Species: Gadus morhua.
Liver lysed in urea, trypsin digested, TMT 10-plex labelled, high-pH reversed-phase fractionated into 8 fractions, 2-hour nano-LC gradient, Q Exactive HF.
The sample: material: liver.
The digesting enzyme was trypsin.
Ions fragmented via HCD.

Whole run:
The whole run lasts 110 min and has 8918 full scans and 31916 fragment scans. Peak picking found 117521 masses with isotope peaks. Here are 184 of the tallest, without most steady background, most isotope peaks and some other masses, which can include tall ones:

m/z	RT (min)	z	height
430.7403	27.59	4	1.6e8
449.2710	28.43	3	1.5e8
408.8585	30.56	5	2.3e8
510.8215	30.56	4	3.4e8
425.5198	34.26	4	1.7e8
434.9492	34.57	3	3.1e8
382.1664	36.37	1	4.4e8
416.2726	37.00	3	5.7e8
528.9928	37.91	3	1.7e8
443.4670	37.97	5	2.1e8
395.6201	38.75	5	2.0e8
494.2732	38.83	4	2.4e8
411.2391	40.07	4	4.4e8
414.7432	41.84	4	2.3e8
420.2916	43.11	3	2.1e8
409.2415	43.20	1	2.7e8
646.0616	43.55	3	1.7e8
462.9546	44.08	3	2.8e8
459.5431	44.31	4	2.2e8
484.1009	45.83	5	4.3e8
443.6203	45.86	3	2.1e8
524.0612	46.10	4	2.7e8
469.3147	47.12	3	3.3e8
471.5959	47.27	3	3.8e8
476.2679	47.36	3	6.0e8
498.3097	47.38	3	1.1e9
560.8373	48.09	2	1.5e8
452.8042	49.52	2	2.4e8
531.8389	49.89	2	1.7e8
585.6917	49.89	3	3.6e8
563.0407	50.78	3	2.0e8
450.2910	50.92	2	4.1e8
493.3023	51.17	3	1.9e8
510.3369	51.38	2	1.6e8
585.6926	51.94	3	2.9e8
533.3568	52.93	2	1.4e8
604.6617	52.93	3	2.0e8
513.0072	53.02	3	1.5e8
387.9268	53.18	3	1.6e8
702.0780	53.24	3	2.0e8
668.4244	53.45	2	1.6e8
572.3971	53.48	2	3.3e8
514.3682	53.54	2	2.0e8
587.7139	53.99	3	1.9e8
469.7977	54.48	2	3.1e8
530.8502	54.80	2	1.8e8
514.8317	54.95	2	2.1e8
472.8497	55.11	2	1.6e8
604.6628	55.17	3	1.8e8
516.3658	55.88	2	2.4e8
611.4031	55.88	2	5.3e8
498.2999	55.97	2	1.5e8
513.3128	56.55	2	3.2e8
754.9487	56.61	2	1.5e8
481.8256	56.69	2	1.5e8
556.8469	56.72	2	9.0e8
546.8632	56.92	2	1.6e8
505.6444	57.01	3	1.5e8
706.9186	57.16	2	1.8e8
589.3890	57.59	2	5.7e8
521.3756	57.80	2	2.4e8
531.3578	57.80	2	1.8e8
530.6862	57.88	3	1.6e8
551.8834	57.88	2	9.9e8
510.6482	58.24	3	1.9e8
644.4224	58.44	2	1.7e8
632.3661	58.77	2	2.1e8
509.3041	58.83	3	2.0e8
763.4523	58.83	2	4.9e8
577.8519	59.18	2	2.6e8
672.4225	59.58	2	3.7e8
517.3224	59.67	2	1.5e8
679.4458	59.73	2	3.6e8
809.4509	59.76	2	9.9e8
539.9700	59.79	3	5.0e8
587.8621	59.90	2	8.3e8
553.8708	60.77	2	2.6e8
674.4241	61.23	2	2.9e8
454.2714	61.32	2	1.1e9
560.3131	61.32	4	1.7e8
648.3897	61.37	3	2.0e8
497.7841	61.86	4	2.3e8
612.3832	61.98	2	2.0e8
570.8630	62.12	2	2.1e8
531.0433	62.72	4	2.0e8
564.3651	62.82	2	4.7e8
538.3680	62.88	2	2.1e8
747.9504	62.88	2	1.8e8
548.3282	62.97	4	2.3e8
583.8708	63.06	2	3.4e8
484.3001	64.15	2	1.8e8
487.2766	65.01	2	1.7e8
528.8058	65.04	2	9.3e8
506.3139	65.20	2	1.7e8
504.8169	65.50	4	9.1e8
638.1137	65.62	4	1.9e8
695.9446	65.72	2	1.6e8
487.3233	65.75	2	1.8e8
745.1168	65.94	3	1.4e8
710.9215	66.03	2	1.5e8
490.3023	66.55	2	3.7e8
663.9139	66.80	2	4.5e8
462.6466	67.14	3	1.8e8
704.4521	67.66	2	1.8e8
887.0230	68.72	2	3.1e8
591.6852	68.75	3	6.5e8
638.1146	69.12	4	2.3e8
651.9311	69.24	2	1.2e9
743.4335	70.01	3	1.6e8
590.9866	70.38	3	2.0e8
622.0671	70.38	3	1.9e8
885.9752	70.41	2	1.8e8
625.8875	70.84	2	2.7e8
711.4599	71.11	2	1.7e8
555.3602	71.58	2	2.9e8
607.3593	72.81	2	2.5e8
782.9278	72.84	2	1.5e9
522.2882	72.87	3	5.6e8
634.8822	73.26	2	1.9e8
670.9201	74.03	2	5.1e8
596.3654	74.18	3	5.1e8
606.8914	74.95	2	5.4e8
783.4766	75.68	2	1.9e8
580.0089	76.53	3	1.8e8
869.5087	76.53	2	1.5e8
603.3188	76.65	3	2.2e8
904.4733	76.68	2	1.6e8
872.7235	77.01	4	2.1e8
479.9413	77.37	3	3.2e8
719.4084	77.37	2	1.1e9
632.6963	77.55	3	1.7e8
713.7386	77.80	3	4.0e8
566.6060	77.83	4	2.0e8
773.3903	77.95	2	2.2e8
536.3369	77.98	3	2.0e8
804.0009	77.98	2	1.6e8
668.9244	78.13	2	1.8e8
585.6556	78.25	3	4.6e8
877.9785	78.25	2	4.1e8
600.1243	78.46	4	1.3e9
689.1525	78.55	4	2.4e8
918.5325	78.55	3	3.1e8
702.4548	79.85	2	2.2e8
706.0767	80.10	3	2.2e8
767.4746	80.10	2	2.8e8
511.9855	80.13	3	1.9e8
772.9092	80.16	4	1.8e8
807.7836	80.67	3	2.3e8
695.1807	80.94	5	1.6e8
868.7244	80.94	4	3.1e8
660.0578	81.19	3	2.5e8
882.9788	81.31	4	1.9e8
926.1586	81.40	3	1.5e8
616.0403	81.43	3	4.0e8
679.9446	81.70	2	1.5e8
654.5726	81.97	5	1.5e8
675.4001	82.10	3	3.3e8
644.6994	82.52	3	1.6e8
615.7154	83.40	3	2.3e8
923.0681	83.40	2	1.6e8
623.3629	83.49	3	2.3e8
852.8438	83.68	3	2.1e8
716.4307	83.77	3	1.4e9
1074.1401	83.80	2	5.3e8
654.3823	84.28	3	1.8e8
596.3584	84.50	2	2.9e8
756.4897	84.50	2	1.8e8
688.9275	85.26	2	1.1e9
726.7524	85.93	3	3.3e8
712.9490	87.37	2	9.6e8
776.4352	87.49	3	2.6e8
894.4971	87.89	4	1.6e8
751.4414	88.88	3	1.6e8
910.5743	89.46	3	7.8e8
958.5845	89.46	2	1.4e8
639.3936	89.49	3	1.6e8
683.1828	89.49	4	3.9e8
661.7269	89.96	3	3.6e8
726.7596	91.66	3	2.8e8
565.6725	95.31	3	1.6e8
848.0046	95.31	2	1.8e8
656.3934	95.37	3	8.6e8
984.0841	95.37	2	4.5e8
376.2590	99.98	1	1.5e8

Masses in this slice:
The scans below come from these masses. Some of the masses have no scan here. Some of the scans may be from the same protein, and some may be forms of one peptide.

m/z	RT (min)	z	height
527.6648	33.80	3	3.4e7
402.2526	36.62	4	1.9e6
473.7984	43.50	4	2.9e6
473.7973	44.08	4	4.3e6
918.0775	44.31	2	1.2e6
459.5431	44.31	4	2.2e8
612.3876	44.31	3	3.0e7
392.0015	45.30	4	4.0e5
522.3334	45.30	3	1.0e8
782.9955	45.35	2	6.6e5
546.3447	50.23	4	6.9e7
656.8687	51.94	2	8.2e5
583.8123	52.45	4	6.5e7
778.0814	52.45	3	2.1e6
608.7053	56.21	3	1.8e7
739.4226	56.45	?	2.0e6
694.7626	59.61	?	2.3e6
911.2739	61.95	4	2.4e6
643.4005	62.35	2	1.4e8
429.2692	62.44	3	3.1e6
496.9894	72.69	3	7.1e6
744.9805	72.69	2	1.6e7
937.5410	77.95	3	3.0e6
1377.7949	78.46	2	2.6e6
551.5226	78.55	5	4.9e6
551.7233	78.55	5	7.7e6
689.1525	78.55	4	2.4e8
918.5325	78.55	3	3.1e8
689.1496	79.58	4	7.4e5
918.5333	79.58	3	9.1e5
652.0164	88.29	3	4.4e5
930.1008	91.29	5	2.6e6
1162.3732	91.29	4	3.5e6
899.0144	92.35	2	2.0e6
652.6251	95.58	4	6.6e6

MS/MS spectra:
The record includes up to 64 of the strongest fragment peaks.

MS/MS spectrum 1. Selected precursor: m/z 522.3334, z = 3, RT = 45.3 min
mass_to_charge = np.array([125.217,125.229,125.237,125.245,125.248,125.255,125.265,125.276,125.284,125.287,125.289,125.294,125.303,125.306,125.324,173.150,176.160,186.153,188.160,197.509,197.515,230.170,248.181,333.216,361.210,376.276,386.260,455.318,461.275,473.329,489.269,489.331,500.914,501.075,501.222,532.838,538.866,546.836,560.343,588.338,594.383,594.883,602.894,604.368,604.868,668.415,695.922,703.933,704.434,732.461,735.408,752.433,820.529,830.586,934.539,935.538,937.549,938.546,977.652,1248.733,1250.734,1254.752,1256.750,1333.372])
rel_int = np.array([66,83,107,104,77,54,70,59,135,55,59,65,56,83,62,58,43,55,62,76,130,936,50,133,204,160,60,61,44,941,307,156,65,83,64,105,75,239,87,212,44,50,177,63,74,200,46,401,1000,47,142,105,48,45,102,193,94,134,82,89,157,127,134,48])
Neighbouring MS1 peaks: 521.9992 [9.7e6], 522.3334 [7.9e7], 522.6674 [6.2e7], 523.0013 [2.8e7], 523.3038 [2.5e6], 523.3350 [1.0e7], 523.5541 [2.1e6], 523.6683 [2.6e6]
Proposed peptides: {"[TMT6plex]-MQVFK[TMT6plex]PK[TMT6plex]": "99%"}
Ion assignments: y2 473.329, intact tag 230.170, b2 489.269, b5^2 546.836, b3 588.338, b1 361.210, y6^2 602.894, y1 376.276, y4^2 489.331, b4 735.408, a1 333.216, a3 560.343, y4 977.652, y5^2 538.866, y2-H2O 455.318, y6-NH3^2+i 594.883, internal-QVFK[TMT6plex] 732.461, y3 830.586, y6-NH3^2 594.383, a2 461.275

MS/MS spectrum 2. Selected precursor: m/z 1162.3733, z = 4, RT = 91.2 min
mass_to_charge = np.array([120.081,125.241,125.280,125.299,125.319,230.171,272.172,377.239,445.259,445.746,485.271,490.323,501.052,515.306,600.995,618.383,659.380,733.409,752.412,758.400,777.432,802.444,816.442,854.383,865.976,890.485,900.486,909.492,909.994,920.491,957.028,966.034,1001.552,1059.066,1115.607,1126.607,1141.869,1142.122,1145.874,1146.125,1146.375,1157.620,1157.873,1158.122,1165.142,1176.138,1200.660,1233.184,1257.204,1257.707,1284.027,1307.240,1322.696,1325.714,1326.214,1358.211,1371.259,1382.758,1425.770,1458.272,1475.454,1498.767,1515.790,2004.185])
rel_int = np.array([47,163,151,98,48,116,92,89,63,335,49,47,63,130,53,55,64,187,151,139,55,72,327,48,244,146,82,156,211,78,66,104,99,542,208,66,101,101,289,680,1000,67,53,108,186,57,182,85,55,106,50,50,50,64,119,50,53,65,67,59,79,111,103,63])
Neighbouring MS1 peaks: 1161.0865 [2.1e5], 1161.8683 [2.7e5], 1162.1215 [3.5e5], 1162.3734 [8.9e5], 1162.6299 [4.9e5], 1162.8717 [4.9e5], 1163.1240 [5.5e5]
Proposed peptides: {"[TMT6plex]-FLQDRPFIAGEQVSLADLVAIVEIM[Oxidation]QPVGSGLDVFESRPR picked at isotope +2": "75%", "[TMT6plex]-FLQDRPFIAGEQVSLADLVAIVEIM[Oxidation]Q[Deamidated]PVGSGLDVFESRPR picked at isotope +1": "25%"}
The extra dalton could be deamidation or an isotope peak.
Ion assignments, assuming the first: precursor-CH4SO^4+2i 1146.375, precursor-CH4SO^4+i 1146.125, b17^2 1059.066, y7^2 445.746, b12^2 816.442, precursor-CH4SO^4 1145.874, b13^2 865.976, b14^2+i 909.994, b18^2 1115.607, b4 733.409, b19^2 1165.142, b20^2 1200.660, b14^2 909.492, b11^2 752.412, y7 890.485, y14^2 758.400, y4 515.306, intact tag 230.171, y14-NH3 1498.767, precursor-NH3^4+2i 1158.122, b21^2+i 1257.707, b15^2 966.034, y14 1515.790, b16^2 1001.552, y2 272.172, b1 377.239, b14-H2O^2 900.486, precursor-NH3^4 1157.620, b15-H2O^2 957.028, b9^2 659.380, b5^2 445.259, b3 618.383, b21^2 1257.204, b23^2 1371.259, precursor-NH3^4+i 1157.873, b6-NH3^2 485.271, Imm-F 120.081, b2 490.323

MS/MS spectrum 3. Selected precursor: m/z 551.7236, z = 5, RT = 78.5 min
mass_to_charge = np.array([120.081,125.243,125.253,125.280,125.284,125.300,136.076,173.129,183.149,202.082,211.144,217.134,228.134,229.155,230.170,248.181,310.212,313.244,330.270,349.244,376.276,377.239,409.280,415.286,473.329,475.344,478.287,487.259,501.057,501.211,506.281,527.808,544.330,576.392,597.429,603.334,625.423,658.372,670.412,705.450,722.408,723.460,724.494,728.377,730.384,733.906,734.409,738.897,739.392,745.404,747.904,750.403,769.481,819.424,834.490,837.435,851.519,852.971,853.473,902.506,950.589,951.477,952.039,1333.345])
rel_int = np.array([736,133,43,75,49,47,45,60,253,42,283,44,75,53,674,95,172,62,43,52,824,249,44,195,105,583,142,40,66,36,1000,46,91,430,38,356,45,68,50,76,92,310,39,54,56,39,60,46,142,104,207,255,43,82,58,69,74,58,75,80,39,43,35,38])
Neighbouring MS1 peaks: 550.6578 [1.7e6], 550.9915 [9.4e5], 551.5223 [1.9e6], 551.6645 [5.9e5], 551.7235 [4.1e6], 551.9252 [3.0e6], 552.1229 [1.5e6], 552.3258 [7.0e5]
Proposed peptides: {"[TMT6plex]-FEPFSNEGK[TMT6plex]PLVVQFTVK[TMT6plex] picked at isotope +1": "99%"}
Ion assignments: b2 506.281, y1 376.276, Imm-F 120.081, intact tag 230.170, y2 475.344, y3 576.392, b3 603.334, y4 723.460, internal-PL 211.144, b4 750.403, internal-PL-CO 183.149, b1 377.239, b9^2 747.904, internal-GK[TMT6plex] 415.286, internal-PLV 310.212, b9-NH3^2 739.392, a2 478.287, a4 722.408, internal-EGK[TMT6plex] 544.330, b5-H2O 819.424, b12^2 902.506, y4-H2O 705.450, internal-VQ 228.134, b11^2+i 853.473, y5 851.519, b5 837.435, internal-NEGK[TMT6plex] 658.372, y5-NH3 834.490, b11^2 852.971, a1 349.244, b9-H2O^2 738.897, internal-GK[TMT6plex]PL 625.423, internal-PLVV 409.280, b6 951.477, internal-SN 202.082, y6 950.589, b13^2 952.039

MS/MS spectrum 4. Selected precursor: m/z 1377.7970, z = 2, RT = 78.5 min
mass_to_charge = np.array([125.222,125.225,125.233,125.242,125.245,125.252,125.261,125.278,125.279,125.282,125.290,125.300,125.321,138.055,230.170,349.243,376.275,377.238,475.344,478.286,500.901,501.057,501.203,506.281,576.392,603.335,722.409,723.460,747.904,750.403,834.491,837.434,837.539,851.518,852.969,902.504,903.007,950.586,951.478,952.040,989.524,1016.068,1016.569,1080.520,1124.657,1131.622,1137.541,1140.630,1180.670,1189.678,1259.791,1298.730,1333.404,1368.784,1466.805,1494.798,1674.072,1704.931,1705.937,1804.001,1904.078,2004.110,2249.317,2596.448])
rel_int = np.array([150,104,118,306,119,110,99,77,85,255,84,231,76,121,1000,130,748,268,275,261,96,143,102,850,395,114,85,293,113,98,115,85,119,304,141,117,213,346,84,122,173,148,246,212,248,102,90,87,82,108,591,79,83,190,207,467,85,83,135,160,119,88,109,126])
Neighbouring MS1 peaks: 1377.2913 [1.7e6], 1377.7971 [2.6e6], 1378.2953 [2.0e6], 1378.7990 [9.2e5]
Proposed peptides: {"[TMT6plex]-FEPFSNEGK[TMT6plex]PLVVQFTVK[TMT6plex] picked at isotope +1": "99%"}
Ion assignments: intact tag 230.170, b2 506.281, y1 376.275, y9 1259.791, b9 1494.798, y3 576.392, y6 950.586, y5 851.518, y4 723.460, y2 475.344, b1 377.238, a2 478.286, y16^2 1124.657, b14^2+i 1016.569, b12^2+i 903.007, b7 1080.520, a9 1466.805, precursor-NH3^2 1368.784, b12 1804.001, b14^2 1016.068, b11^2 852.969, b11+i 1705.937, a1 349.243, b13^2 952.040, y11^2 837.539, b12^2 902.504, y5-NH3 834.491, b3 603.335, b9^2 747.904, b16-NH3^2 1131.622, b4 750.403, b8 1137.541, a4 722.409, b5 837.434, y11 1674.072, b6 951.478, b11 1704.931

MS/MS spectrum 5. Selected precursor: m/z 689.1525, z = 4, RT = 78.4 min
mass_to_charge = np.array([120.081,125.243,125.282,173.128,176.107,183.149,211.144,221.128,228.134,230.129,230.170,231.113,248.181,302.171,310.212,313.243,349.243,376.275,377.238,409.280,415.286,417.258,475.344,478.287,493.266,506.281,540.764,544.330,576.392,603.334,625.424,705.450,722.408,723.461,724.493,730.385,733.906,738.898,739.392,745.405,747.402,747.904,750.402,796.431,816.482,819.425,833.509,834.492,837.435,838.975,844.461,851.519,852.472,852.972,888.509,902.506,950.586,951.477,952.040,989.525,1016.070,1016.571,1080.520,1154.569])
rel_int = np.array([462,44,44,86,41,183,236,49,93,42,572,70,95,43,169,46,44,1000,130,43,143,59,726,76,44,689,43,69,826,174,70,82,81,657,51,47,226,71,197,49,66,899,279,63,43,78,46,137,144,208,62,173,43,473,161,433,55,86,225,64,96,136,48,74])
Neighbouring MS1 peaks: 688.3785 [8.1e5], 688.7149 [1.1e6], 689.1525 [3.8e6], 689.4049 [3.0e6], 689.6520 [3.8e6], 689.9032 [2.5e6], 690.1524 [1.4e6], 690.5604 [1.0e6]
Proposed peptides: {"[TMT6plex]-FEPFSNEGK[TMT6plex]PLVVQFTVK[TMT6plex]": "99%"}
Ion assignments: y1 376.275, b9^2 747.904, y3 576.392, y2 475.344, b2 506.281, y4 723.461, intact tag 230.170, b11^2 852.972, Imm-F 120.081, b12^2 902.506, b4 750.402, internal-PL 211.144, b13^2 952.040, b9-NH3^2 739.392, internal-PL-CO 183.149, b3 603.334, y5 851.519, internal-PLV 310.212, b5 837.435, internal-GK[TMT6plex] 415.286, y5-NH3 834.492, b14^2+i 1016.571, b1 377.238, b14^2 1016.070, internal-VQ 228.134, b6 951.477, y4-H2O 705.450, a4 722.408, b5-H2O 819.425, a2 478.287, b9-H2O^2 738.898, internal-GK[TMT6plex]PL 625.424, internal-EGK[TMT6plex] 544.330, b10^2 796.431, b11-NH3^2 844.461, y5-H2O^2 417.258, y6 950.586, b7 1080.520, y5-H2O 833.509, a1 349.243, internal-PLVV 409.280

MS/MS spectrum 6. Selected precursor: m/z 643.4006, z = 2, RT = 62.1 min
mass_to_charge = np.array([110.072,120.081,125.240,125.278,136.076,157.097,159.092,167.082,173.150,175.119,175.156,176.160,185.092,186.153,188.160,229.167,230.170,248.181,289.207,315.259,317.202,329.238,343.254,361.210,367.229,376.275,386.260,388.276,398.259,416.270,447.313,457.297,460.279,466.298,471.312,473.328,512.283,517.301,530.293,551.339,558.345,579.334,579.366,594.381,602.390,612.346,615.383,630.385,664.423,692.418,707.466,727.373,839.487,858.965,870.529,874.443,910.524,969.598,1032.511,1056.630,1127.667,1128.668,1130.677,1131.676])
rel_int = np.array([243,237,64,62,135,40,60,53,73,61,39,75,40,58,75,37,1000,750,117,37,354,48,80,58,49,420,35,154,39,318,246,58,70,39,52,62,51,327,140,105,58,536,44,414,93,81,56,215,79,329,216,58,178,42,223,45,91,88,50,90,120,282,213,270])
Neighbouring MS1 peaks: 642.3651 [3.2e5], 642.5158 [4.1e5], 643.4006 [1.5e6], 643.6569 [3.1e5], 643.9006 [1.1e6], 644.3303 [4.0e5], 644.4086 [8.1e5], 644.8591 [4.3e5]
Proposed peptides: {"[TMT6plex]-SVYIFAK[TMT6plex]": "99%"}
Ion assignments: intact tag 230.170, b3 579.334, y1 376.275, y3 594.381, b1 317.202, b4 692.418, b2 416.270, y2 447.313, Imm-F 120.081, y5 870.529, y4 707.466, b5 839.487, a2 388.276, Imm-Y 136.076, a1 289.207, a3 551.339, b6 910.524, y6 969.598, a4 664.423, b2-H2O 398.259

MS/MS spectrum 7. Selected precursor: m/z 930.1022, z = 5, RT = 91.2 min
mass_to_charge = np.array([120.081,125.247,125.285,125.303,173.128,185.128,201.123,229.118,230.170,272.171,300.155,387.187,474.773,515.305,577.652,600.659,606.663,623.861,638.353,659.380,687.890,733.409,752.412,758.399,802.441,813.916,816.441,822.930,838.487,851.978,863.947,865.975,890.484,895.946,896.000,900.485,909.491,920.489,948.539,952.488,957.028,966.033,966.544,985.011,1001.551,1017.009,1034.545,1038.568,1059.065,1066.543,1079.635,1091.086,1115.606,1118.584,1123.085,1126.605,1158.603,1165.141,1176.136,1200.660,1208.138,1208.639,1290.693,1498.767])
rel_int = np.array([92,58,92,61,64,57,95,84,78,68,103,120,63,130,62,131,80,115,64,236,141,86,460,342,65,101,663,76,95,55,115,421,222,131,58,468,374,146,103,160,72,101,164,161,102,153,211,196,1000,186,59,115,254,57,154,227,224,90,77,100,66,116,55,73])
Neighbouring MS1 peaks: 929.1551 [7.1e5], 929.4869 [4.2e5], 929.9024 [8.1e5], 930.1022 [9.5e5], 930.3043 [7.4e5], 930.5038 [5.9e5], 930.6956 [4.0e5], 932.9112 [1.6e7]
Proposed peptides: {"[TMT6plex]-FLQDRPFIAGEQVSLADLVAIVEIM[Oxidation]QPVGSGLDVFESRPR picked at isotope +2": "99%"}
Ion assignments: b17^2 1059.065, b12^2 816.441, b14-H2O^2 900.485, b11^2 752.412, b13^2 865.975, b14^2 909.491, y14^2 758.399, b18^2 1115.606, b9^2 659.380, y21-CH4SO^2 1126.605, y21^2 1158.603, y7 890.484, y19-CH4SO^2 1034.545, y19^2 1066.543, y18-CH4SO^2 985.011, y17^2 952.488, y20^2 1123.085, y18^2 1017.009, y17-CH4SO^2 920.489, b10^2 687.890, y16^2 895.946, y4 515.305, internal-SLAD 387.187, y22^2+i 1208.639, y20-CH4SO^2 1091.086, y16-CH4SO^2 863.947, b8^2 623.861, internal-LAD 300.155, b16^2 1001.551, y15-NH3^2 813.916, b15^2 966.033, b20^2 1200.660, internal-SL 201.123, Imm-F 120.081, b19^2 1165.141, b4 733.409, internal-DL 229.118, intact tag 230.170, y22-CH4SO^2 1176.136, y14-NH3 1498.767, b15-H2O^2 957.028, y2 272.171, y22^2 1208.138, internal-SL-CO 173.128, internal-IA 185.128

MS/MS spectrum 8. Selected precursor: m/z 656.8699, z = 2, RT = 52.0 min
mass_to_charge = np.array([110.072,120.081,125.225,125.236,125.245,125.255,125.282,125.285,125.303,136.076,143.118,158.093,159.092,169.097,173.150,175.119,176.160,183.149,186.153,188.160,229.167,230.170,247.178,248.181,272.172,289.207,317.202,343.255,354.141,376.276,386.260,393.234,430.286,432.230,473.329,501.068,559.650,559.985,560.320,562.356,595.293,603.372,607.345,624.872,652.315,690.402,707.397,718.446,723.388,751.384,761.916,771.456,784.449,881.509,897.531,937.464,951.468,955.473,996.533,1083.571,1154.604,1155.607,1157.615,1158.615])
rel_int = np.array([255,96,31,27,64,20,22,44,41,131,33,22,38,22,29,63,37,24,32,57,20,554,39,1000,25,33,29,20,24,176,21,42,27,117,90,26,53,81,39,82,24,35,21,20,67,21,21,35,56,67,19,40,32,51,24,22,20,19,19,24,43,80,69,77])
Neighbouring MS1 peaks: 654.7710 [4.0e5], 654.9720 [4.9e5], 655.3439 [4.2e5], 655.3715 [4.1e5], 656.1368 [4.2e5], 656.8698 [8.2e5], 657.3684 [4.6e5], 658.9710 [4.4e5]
Proposed peptides: {"[TMT6plex]-SDYGVWK[TMT6plex]": "99%"}
Ion assignments: intact tag 230.170, y1 376.276, Imm-Y 136.076, b2 432.230, y2 562.356, b4 652.315, b5 751.384, a5 723.388, y5 881.509, Imm-W 159.092, y4 718.446, a1 289.207, b1 317.202, b3 595.293, b6 937.464, y6 996.533

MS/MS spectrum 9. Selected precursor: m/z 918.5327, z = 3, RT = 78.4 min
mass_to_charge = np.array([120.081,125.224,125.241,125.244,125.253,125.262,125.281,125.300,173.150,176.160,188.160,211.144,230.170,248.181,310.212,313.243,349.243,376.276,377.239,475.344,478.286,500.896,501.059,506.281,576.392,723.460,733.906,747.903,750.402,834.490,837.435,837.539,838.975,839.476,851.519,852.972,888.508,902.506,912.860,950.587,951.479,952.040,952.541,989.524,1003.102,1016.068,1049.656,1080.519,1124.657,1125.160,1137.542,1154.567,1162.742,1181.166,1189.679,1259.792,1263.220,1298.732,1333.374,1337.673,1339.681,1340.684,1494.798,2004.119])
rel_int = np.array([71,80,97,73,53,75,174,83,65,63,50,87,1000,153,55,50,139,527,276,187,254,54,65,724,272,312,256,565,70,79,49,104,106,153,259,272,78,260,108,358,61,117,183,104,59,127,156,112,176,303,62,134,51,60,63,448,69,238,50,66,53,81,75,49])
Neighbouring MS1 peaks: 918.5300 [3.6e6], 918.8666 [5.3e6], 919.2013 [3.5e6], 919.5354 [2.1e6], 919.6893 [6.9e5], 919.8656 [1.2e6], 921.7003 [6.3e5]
Same neutral mass as scan 5, in a different charge state and at about the same time. Recurring here: scan 5's b13^2, b14^2, y1, y2, y3, y4, y5 and y6.
Proposed peptides: {"[TMT6plex]-FEPFSNEGK[TMT6plex]PLVVQFTVK[TMT6plex]": "99%"}
Ion assignments: intact tag 230.170, b2 506.281, b9^2 747.903, y1 376.276, y9 1259.792, y6 950.587, y4 723.460, y16^2+i 1125.160, b1 377.239, y3 576.392, b11^2 852.972, b12^2 902.506, y5 851.519, a2 478.286, y2 475.344, b13^2+i 952.541, y16^2 1124.657, y7 1049.656, a1 349.243, b14^2 1016.068, b13^2 952.040, b7 1080.519, precursor-NH3^3 912.860, y11^2 837.539, internal-PL 211.144, y5-NH3 834.490, b9 1494.798, Imm-F 120.081, b4 750.402, b8 1137.542, b6 951.479, internal-PLV 310.212, y8 1162.742, b5 837.435

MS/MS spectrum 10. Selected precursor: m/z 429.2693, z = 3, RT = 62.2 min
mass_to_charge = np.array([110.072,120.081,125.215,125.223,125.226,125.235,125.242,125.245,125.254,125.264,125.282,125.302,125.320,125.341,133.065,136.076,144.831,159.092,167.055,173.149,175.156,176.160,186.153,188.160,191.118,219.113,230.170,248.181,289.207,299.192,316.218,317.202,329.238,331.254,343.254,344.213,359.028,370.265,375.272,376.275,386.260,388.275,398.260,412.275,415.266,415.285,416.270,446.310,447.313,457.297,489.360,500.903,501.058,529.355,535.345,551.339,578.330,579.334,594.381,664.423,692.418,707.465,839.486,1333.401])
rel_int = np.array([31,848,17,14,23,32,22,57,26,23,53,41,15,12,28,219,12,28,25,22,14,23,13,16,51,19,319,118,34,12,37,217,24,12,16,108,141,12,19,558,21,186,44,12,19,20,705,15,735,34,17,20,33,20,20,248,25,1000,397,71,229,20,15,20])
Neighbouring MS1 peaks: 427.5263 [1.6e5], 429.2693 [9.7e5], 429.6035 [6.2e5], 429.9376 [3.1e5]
Same neutral mass as scan 6, in a different charge state and at about the same time. Recurring here: scan 6's b2, b3, b4, b5, y1, y2, y3 and y4.
Proposed peptides: {"[TMT6plex]-SVYIFAK[TMT6plex]": "99%"}
Ion assignments: b3 579.334, Imm-F 120.081, y2 447.313, b2 416.270, y1 376.275, y3 594.381, intact tag 230.170, a3 551.339, b4 692.418, Imm-Y 136.076, b1 317.202, a2 388.275, a4 664.423, internal-FA-CO 191.118, b2-H2O 398.260, a1 289.207, y4 707.465, internal-FA 219.113, b5 839.486

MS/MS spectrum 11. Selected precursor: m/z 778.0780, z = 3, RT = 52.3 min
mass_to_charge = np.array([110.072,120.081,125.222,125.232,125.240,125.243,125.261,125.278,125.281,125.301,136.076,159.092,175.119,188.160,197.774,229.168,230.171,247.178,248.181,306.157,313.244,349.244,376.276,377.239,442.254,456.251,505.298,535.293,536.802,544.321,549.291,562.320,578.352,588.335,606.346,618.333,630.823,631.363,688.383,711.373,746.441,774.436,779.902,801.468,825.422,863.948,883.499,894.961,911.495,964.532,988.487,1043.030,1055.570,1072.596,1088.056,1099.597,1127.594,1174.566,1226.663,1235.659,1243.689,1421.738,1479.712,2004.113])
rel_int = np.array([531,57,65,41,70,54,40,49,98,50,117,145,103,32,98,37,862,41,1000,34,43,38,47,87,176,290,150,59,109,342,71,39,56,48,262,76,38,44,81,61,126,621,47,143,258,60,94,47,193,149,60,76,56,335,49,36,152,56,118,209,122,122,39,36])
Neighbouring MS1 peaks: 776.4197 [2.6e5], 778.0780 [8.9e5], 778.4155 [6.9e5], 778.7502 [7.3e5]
Proposed peptides: {"[TMT6plex]-FQTPAHWYPSDLQQRAR picked at isotope +2": "90%"}
Ion assignments: intact tag 230.171, b5 774.436, Imm-H 110.072, b6^2 456.251, b3 606.346, b6 911.495, b2 505.298, Imm-W 159.092, a5 746.441, Imm-Y 136.076, y1 175.119, a6 883.499, b1 377.239, b15^2 1043.030, b7^2 549.291, Imm-F 120.081, a3 578.352, b3-H2O 588.335, a1 349.244, b8^2 630.823, internal-PAH 306.157

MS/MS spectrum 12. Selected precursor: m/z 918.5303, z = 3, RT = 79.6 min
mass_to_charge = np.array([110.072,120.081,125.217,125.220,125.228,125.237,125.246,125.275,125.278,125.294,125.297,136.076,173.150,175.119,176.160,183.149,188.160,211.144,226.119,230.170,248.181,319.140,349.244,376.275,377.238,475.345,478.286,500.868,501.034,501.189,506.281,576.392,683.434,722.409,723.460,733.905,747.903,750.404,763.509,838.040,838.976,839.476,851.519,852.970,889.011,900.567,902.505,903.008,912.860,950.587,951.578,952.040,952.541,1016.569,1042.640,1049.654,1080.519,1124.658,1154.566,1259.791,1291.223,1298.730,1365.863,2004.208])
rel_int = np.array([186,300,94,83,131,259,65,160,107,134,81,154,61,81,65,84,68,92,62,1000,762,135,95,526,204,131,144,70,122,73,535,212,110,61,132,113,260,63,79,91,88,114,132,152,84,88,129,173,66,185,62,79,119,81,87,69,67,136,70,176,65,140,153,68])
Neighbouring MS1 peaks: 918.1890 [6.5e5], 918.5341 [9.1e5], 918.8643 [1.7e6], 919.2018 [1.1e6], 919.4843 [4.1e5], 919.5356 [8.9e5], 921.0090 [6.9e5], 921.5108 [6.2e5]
Same precursor as scan 9. The peaks in common include scan 9's y2, y3, y4, y5, y6, y7, y9 and y16^2.
Proposed peptides: {"[TMT6plex]-FEPFSNEGK[TMT6plex]PLVVQFTVK[TMT6plex]": "99%"}
Ion assignments: intact tag 230.170, b2 506.281, y1 376.275, Imm-F 120.081, b9^2 747.903, y3 576.392, b1 377.238, y6 950.587, y9 1259.791, b12^2+i 903.008, b11^2 852.970, a2 478.286, y16^2 1124.658, y4 723.460, y5 851.519, y2 475.345, b12^2 902.505, b13^2+i 952.541, a1 349.244, b13^2 952.040, y7 1049.654, b7 1080.519, precursor-NH3^3 912.860, b4 750.404, a4 722.409

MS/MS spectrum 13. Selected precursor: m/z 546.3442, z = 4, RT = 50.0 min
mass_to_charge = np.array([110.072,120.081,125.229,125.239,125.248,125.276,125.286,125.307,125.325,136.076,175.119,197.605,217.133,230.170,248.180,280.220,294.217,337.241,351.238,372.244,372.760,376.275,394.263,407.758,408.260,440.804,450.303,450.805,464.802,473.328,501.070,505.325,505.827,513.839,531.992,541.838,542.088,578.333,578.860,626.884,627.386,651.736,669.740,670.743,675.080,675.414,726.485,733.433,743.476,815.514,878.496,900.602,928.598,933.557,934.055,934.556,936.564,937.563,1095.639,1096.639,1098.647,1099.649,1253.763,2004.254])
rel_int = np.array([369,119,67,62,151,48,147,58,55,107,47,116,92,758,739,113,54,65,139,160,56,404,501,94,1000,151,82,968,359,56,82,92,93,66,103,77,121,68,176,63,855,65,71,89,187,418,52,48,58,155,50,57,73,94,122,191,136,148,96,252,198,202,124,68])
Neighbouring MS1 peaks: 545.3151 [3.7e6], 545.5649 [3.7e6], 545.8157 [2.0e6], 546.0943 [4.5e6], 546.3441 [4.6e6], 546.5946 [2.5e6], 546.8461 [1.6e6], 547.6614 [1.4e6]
Proposed peptides: {"[TMT6plex]-K[TMT6plex]NNIPFEFK[TMT6plex]K[TMT6plex] picked at isotope +1": "99%"}
Ion assignments: b3^2 408.260, y6^2 627.386, intact tag 230.170, y7-NH3^2 675.414, y1 376.275, b4^2 464.802, y5^2 578.860, b3 815.514, y3^2 440.804, b2^2 351.238, y6 1253.763, precursor-NH3^4+i 542.088, Imm-F 120.081, y4^2+i 505.827, y4^2 505.325, precursor-NH3^4 541.838, b4 928.598, a4 900.602, b1^2 294.217, internal-PFEFK[TMT6plex] 878.496

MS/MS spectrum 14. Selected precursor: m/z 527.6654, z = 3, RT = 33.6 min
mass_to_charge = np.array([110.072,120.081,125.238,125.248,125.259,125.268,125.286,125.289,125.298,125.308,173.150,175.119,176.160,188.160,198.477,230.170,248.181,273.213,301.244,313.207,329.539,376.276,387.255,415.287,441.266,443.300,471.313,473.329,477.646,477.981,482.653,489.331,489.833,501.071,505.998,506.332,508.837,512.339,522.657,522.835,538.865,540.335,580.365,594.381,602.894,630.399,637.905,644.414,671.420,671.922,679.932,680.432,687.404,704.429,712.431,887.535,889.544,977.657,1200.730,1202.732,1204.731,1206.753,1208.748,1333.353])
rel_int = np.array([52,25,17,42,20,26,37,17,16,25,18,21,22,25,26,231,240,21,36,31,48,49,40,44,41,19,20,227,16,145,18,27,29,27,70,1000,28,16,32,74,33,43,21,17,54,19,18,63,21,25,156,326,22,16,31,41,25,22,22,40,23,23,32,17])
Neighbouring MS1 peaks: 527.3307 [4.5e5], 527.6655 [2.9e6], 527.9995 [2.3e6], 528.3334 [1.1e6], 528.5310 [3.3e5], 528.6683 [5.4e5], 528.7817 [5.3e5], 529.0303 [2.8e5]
Relative to scan 1, the neutral mass is about 16.00 Da heavier. Recurring here: scan 1's y1, y2, y4, y4^2, y5^2 and y6^2.
Proposed peptides: {"[TMT6plex]-M[Oxidation]QVFK[TMT6plex]PK[TMT6plex]": "90%"}
Ion assignments: precursor-CH4SO^3 506.332, intact tag 230.170, y2 473.329, y6^2 602.894, y1 376.276, b3-CH4SO 540.335, b2-CH4SO 441.266, y5^2 538.865, y4^2+i 489.833, y4^2 489.331, Imm-F 120.081, y4 977.657, b4-CH4SO 687.404, y6-NH3^2 594.381

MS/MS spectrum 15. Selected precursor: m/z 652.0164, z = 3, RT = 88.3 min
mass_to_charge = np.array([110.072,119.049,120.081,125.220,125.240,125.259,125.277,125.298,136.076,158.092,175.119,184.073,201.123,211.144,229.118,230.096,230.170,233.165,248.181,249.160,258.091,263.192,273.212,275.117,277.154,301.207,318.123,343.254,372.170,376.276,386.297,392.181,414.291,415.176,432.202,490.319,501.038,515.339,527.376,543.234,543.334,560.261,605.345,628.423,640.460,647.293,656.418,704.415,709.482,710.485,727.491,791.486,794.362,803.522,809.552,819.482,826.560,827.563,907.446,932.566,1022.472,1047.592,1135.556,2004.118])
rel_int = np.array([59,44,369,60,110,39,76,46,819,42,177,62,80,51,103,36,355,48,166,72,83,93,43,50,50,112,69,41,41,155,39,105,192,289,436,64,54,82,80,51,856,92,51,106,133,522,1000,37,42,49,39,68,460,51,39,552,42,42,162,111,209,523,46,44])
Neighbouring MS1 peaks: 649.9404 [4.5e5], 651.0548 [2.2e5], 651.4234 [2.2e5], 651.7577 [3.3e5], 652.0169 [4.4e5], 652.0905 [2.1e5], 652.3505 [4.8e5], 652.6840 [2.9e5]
Proposed peptides: {"[TMT6plex]-ALEIYLDLFSQPC[Carbamidomethyl]R": "99%"}
Ion assignments: b4 656.418, b3 543.334, Imm-Y 136.076, b5 819.482, b7 1047.592, y5 647.293, y6 794.362, y3 432.202, Imm-F 120.081, intact tag 230.170, y3-NH3 415.176, y8 1022.472, b2 414.291, y1 175.119, y7 907.446, b1 301.207, b6 932.566, a4 628.423, internal-YLD 392.181, internal-LD 229.118, y4 560.261, internal-PC[Carbamidomethyl] 258.091, a3 515.339, internal-LD-CO 201.123, internal-IY-CO 249.160, y2-NH3 318.123, a5 791.486, y4-NH3 543.234, internal-IY 277.154, y9 1135.556, a1 273.212, y1-NH3 158.092, a2 386.297, internal-PC[Carbamidomethyl]-CO 230.096
Apparently also in the isolation window: [TMT6plex]-AILLSVPLLVVDNK[TMT6plex]/3 at m/z 651.42, with y1 376.276, y2 490.319, b3 527.376, y3 605.345, b4 640.460, y4 704.415, b5 727.491, b6 826.560

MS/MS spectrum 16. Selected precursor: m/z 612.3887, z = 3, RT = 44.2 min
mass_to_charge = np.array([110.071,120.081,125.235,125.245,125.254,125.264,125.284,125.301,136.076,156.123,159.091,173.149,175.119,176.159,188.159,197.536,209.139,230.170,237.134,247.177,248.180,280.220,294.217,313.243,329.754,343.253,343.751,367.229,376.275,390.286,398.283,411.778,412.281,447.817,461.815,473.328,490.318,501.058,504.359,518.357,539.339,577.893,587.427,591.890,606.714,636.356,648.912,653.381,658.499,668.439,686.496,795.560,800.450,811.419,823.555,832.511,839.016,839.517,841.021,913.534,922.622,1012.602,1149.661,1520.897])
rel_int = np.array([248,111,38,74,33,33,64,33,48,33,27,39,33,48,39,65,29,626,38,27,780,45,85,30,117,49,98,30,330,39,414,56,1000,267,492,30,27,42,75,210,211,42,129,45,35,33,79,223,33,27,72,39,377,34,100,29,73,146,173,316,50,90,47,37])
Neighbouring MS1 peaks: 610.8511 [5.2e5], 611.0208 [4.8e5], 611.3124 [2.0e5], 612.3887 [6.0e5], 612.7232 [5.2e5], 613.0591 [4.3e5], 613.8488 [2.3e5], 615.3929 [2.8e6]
Proposed peptides: {"[TMT6plex]-K[TMT6plex]VHVIFNYK[TMT6plex]": "99%"}
Ion assignments: b3^2 412.281, intact tag 230.170, b4^2 461.815, y4 800.450, y1 376.275, y5 913.534, Imm-H 110.071, y3 653.381, y2 539.339, b5^2 518.357, b1 587.427, Imm-F 120.081, b3 823.555, b2^2 343.751, y6 1012.602, b1^2 294.217, b7^2 648.912, b2 686.496, b4 922.622, Imm-Y 136.076, y7 1149.661, b6^2 591.890, a3 795.560, internal-VH 237.134, precursor-NH3^3 606.714, a2 658.499, y3-NH3 636.356, internal-VH-CO 209.139

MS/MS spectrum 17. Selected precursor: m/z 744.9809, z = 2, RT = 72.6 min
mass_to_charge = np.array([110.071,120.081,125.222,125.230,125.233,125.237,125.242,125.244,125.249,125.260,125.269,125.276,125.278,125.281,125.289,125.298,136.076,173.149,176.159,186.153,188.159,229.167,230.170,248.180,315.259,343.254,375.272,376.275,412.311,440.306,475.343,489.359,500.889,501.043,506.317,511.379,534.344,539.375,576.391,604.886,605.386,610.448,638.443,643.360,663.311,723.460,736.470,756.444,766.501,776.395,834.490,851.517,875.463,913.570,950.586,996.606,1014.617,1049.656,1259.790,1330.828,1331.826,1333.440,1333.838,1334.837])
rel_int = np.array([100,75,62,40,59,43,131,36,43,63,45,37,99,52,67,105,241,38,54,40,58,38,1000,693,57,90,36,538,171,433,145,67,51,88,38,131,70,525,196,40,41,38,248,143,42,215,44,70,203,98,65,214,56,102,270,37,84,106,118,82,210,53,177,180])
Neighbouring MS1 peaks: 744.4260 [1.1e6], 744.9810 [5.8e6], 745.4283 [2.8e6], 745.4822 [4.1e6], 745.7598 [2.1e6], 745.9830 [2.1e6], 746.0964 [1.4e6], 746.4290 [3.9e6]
Relative to scan 12, this peptide measures about 1264.62 Da lighter. The peaks in common include that scan's y1, y2, y3, y4, y5, y6 and y7.
Proposed peptides: {"[TMT6plex]-PLVVQFTVK[TMT6plex]": "99%"}
Ion assignments: intact tag 230.170, y1 376.275, b3 539.375, b2 440.306, y6 950.586, b4 638.443, y4 723.460, y5 851.517, b5 766.501, y3 576.391, a2 412.311, y2 475.343, a3 511.379, y7 1049.656, b6 913.570, b7 1014.617, Imm-F 120.081, y5-NH3 834.490, precursor-NH3^2 736.470, a4 610.448, b7-H2O 996.606

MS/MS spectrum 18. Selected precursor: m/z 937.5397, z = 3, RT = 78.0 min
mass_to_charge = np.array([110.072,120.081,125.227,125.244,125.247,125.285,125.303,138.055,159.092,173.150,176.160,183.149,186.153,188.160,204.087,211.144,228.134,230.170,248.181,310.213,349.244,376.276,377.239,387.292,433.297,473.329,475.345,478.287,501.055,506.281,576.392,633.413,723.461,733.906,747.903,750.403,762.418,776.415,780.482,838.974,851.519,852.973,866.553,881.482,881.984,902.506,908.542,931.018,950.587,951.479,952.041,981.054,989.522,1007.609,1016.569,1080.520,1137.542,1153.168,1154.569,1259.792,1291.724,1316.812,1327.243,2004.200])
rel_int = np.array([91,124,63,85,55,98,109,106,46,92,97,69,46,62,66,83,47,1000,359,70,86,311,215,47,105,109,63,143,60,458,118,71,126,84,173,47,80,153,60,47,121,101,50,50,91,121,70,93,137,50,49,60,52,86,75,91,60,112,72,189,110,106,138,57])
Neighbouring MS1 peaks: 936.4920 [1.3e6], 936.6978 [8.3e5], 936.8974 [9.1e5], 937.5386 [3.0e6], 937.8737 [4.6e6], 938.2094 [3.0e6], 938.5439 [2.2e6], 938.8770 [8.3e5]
Proposed peptides: unidentified

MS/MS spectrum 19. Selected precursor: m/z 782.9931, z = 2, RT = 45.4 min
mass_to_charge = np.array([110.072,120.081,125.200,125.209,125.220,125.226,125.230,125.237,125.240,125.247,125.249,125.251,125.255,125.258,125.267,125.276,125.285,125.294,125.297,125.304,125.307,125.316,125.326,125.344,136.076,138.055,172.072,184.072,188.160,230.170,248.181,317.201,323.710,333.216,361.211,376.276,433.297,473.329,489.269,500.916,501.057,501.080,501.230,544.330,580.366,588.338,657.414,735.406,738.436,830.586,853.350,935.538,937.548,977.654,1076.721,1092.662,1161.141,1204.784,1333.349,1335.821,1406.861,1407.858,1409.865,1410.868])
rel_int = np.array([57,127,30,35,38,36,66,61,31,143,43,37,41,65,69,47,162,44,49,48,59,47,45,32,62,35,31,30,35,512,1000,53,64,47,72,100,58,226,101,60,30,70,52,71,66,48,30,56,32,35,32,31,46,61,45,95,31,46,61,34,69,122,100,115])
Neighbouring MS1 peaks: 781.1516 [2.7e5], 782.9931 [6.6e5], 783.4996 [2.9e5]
Same neutral mass as scan 1, at another charge and at about the same time. The peaks in common include scan 1's b1, b2, b3, b4, y1, y2, y3 and y4.
Proposed peptides: {"[TMT6plex]-MQVFK[TMT6plex]PK[TMT6plex]": "99%"}
Ion assignments: intact tag 230.170, y2 473.329, Imm-F 120.081, b2 489.269, y1 376.276, b5 1092.662, b1 361.211, y4 977.654, b4 735.406, b3 588.338, a1 333.216, y6 1204.784, y5 1076.721, y3 830.586

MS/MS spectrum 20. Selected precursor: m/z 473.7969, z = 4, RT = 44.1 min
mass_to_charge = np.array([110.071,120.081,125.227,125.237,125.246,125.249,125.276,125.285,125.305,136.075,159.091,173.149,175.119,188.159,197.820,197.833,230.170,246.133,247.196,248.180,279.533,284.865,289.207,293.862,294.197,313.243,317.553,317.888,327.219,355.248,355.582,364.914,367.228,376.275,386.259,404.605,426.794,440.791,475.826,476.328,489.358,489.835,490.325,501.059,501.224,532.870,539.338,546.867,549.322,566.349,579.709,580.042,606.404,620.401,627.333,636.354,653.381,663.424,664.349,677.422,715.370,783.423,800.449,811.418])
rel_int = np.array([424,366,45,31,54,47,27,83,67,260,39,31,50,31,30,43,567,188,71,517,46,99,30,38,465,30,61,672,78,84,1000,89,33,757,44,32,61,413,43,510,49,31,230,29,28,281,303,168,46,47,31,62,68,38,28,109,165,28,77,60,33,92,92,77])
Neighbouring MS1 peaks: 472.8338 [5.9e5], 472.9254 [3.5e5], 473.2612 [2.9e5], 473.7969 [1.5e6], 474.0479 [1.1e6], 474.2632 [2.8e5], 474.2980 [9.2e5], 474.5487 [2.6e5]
Relative to scan 16, this peptide measures about 57.01 Da heavier. Recurring here: that scan's y1, y2, y3 and y4. Shifted by that mass, divided by the ion's charge: that scan's b3^2 to 440.791, b4^2 to 490.325, b5^2 to 546.867, b6^2 to 620.401, b7^2 to 677.422.
Proposed peptides: {"[TMT6plex]-K[TMT6plex]VH[Carbamidomethyl]VIFNYK[TMT6plex]": "75%"}
Ion assignments: y1 376.275, intact tag 230.170, b3^3 294.197, Imm-H 110.071, b3^2 440.791, Imm-F 120.081, y2 539.338, Imm-Y 136.075, b4^2 490.325, b5^2 546.867, y3 653.381, y3-NH3 636.354, y4-NH3 783.423, y4 800.449, b5^3 364.914, b4^3 327.219, b7^2 677.422, b6^2 620.401

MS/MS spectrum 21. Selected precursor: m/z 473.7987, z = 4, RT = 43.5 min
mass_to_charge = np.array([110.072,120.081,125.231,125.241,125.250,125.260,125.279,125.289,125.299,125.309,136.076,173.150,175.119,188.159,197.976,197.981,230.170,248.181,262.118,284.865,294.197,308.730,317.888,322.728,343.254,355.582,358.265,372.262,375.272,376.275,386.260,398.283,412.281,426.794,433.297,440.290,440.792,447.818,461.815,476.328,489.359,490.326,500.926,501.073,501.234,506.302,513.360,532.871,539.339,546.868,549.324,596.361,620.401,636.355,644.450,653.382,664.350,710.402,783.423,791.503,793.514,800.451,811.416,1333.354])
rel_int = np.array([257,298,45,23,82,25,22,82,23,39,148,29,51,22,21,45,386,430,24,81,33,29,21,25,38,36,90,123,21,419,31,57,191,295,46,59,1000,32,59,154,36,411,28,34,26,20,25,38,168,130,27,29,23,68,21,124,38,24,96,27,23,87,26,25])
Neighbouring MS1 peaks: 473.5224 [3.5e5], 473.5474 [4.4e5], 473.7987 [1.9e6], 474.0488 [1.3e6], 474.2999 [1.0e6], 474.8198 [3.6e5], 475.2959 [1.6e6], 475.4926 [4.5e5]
Against scan 16, the neutral mass is about 57.02 Da heavier. The peaks in common include that scan's y1, y2, y3 and y4. Shifted by that mass, divided by the ion's charge: that scan's b3^2 to 440.792, b4^2 to 490.326, b5^2 to 546.868, b6^2 to 620.401.
Proposed peptides: {"[TMT6plex]-K[TMT6plex]VH[Carbamidomethyl]VIFNYK[TMT6plex]": "55%"}
Ion assignments: b3^2 440.792, y1 376.275, b4^2 490.326, intact tag 230.170, Imm-F 120.081, Imm-H 110.072, y2 539.339, Imm-Y 136.076, b5^2 546.868, y3 653.382, y4-NH3 783.423, y1-H2O 358.265, y4 800.451, y3-NH3 636.355, b3^3 294.197, internal-FN 262.118, b6^2 620.401, b8^3 506.302

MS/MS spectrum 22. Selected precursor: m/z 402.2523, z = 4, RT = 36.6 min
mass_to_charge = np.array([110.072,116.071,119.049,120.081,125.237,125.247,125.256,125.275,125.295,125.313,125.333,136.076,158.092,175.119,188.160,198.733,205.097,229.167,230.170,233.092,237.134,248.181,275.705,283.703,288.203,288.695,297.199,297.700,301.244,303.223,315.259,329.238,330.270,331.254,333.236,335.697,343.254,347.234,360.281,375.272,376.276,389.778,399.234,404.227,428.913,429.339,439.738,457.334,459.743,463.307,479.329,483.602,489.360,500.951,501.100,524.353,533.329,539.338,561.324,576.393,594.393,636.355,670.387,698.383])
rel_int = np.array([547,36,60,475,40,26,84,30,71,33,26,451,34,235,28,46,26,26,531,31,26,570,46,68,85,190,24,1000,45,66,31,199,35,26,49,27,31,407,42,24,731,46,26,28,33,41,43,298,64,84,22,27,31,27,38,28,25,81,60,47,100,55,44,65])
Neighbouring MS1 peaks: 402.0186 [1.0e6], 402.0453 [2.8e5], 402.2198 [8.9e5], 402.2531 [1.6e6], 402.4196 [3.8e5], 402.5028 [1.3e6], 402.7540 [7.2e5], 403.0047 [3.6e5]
Proposed peptides: {"K[TMT6plex]VHVIFNYK[TMT6plex]": "50%", "[TMT6plex]-KVHVIFNYK[TMT6plex]": "15%"}
The fragments leave the site open.
Ion assignments, assuming the first: b3^2 297.700, y1 376.276, Imm-H 110.072, intact tag 230.170, Imm-F 120.081, Imm-Y 136.076, b4^2 347.234, b2 457.334, b3-H2O^2 288.695, b3 594.393, y2 539.338, y3-NH3 636.355, a2 429.339, a1 330.270, internal-VH 237.134

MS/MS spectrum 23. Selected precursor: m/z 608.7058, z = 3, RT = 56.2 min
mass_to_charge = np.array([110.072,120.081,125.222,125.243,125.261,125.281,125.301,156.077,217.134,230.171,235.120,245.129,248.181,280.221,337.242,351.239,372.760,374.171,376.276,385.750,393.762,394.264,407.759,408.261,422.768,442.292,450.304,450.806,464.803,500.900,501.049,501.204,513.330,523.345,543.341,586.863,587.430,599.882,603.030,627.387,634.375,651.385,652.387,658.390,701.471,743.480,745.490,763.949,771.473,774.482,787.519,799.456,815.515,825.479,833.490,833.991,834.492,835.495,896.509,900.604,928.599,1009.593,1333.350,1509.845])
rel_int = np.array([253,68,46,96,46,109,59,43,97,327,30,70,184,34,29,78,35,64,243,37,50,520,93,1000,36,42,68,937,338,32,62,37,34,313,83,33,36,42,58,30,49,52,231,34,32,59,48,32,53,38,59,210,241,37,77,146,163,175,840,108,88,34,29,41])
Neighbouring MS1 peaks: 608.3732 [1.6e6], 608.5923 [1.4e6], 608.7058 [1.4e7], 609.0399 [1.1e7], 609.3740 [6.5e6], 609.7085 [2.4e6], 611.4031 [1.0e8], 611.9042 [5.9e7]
Proposed peptides: {"[TMT6plex]-K[TMT6plex]NNIPFEFK[TMT6plex]": "99%"}
Ion assignments: b3^2 408.261, y5 896.509, b4^2 464.803, intact tag 230.171, y2 523.345, y1 376.276, b3 815.515, y3 652.387, y4 799.456, a4 900.604, internal-PF-CO 217.134, b4 928.599, b2^2 351.239, internal-PF 245.129, Imm-F 120.081, internal-PFE 374.171, a3 787.519, precursor-NH3^3 603.030, b7^2 651.385, y3-H2O 634.375, b1 587.430, b5^2 513.330, y6 1009.593, b6^2 586.863, b2 701.471

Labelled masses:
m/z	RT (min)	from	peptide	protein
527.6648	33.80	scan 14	[TMT6plex]-M[Oxidation]QVFK[TMT6plex]PK[TMT6plex]	gstt1b
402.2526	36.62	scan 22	K[TMT6plex]VHVIFNYK[TMT6plex] (only a guess)	Calreticulin (A0A8C5F686), if the peptide is right
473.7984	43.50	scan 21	[TMT6plex]-K[TMT6plex]VH[Carbamidomethyl]VIFNYK[TMT6plex] (uncertain)	Calreticulin (A0A8C5F686), if the peptide is right
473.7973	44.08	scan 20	[TMT6plex]-K[TMT6plex]VH[Carbamidomethyl]VIFNYK[TMT6plex] (uncertain)	Calreticulin (A0A8C5F686), if the peptide is right
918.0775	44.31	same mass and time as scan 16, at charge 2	[TMT6plex]-K[TMT6plex]VHVIFNYK[TMT6plex]	Calreticulin (A0A8C5F686)
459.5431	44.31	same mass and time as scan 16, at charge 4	[TMT6plex]-K[TMT6plex]VHVIFNYK[TMT6plex]	Calreticulin (A0A8C5F686)
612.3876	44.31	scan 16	[TMT6plex]-K[TMT6plex]VHVIFNYK[TMT6plex]	Calreticulin (A0A8C5F686)
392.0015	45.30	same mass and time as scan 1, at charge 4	[TMT6plex]-MQVFK[TMT6plex]PK[TMT6plex]	gstt1b
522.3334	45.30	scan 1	[TMT6plex]-MQVFK[TMT6plex]PK[TMT6plex]	gstt1b
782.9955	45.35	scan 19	[TMT6plex]-MQVFK[TMT6plex]PK[TMT6plex]	gstt1b
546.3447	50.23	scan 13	[TMT6plex]-K[TMT6plex]NNIPFEFK[TMT6plex]K[TMT6plex] picked at isotope +1	gstt1b
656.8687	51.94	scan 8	[TMT6plex]-SDYGVWK[TMT6plex]	Calreticulin (A0A8C5F686)
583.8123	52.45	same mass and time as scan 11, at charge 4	[TMT6plex]-FQTPAHWYPSDLQQRAR picked at isotope +2	gstt1b
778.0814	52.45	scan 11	[TMT6plex]-FQTPAHWYPSDLQQRAR picked at isotope +2	gstt1b
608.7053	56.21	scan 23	[TMT6plex]-K[TMT6plex]NNIPFEFK[TMT6plex]	gstt1b
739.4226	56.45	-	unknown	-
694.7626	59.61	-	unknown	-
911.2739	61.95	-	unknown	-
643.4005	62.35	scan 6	[TMT6plex]-SVYIFAK[TMT6plex]	gstt1b
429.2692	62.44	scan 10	[TMT6plex]-SVYIFAK[TMT6plex]	gstt1b
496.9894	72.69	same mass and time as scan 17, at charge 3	[TMT6plex]-PLVVQFTVK[TMT6plex]	Calreticulin (A0A8C5F686)
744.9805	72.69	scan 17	[TMT6plex]-PLVVQFTVK[TMT6plex]	Calreticulin (A0A8C5F686)
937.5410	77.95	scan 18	unknown	-
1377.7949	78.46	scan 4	[TMT6plex]-FEPFSNEGK[TMT6plex]PLVVQFTVK[TMT6plex] picked at isotope +1	Calreticulin (A0A8C5F686)
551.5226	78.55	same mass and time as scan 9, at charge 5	[TMT6plex]-FEPFSNEGK[TMT6plex]PLVVQFTVK[TMT6plex]	Calreticulin (A0A8C5F686)
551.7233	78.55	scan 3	[TMT6plex]-FEPFSNEGK[TMT6plex]PLVVQFTVK[TMT6plex] picked at isotope +1	Calreticulin (A0A8C5F686)
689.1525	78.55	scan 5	[TMT6plex]-FEPFSNEGK[TMT6plex]PLVVQFTVK[TMT6plex]	Calreticulin (A0A8C5F686)
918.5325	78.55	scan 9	[TMT6plex]-FEPFSNEGK[TMT6plex]PLVVQFTVK[TMT6plex]	Calreticulin (A0A8C5F686)
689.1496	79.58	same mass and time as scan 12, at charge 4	[TMT6plex]-FEPFSNEGK[TMT6plex]PLVVQFTVK[TMT6plex]	Calreticulin (A0A8C5F686)
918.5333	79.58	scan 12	[TMT6plex]-FEPFSNEGK[TMT6plex]PLVVQFTVK[TMT6plex]	Calreticulin (A0A8C5F686)
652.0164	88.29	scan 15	[TMT6plex]-ALEIYLDLFSQPC[Carbamidomethyl]R	gstt1b
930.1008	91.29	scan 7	[TMT6plex]-FLQDRPFIAGEQVSLADLVAIVEIM[Oxidation]QPVGSGLDVFESRPR picked at isotope +2	gstt1b
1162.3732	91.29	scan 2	[TMT6plex]-FLQDRPFIAGEQVSLADLVAIVEIM[Oxidation]QPVGSGLDVFESRPR picked at isotope +2 (uncertain)	gstt1b
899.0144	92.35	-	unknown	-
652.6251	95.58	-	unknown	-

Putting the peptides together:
- Scans 1, 2, 6, 7, 10, 11, 13, 14, 15, 19 and 23: 7 peptides of glutathione transferase (gstt1b, A0A8C5F916). These scans cover residues 2-32, 78-94, 151-190 and 229-235 of its 241 residues.
- Scans 3, 4, 5, 8, 9, 12, 16 and 17: 4 peptides of Calreticulin (A0A8C5F686). These scans cover residues 46-52, 83-100 and 145-153 of its 426 residues. Scans 20, 21 and 22 may belong here too.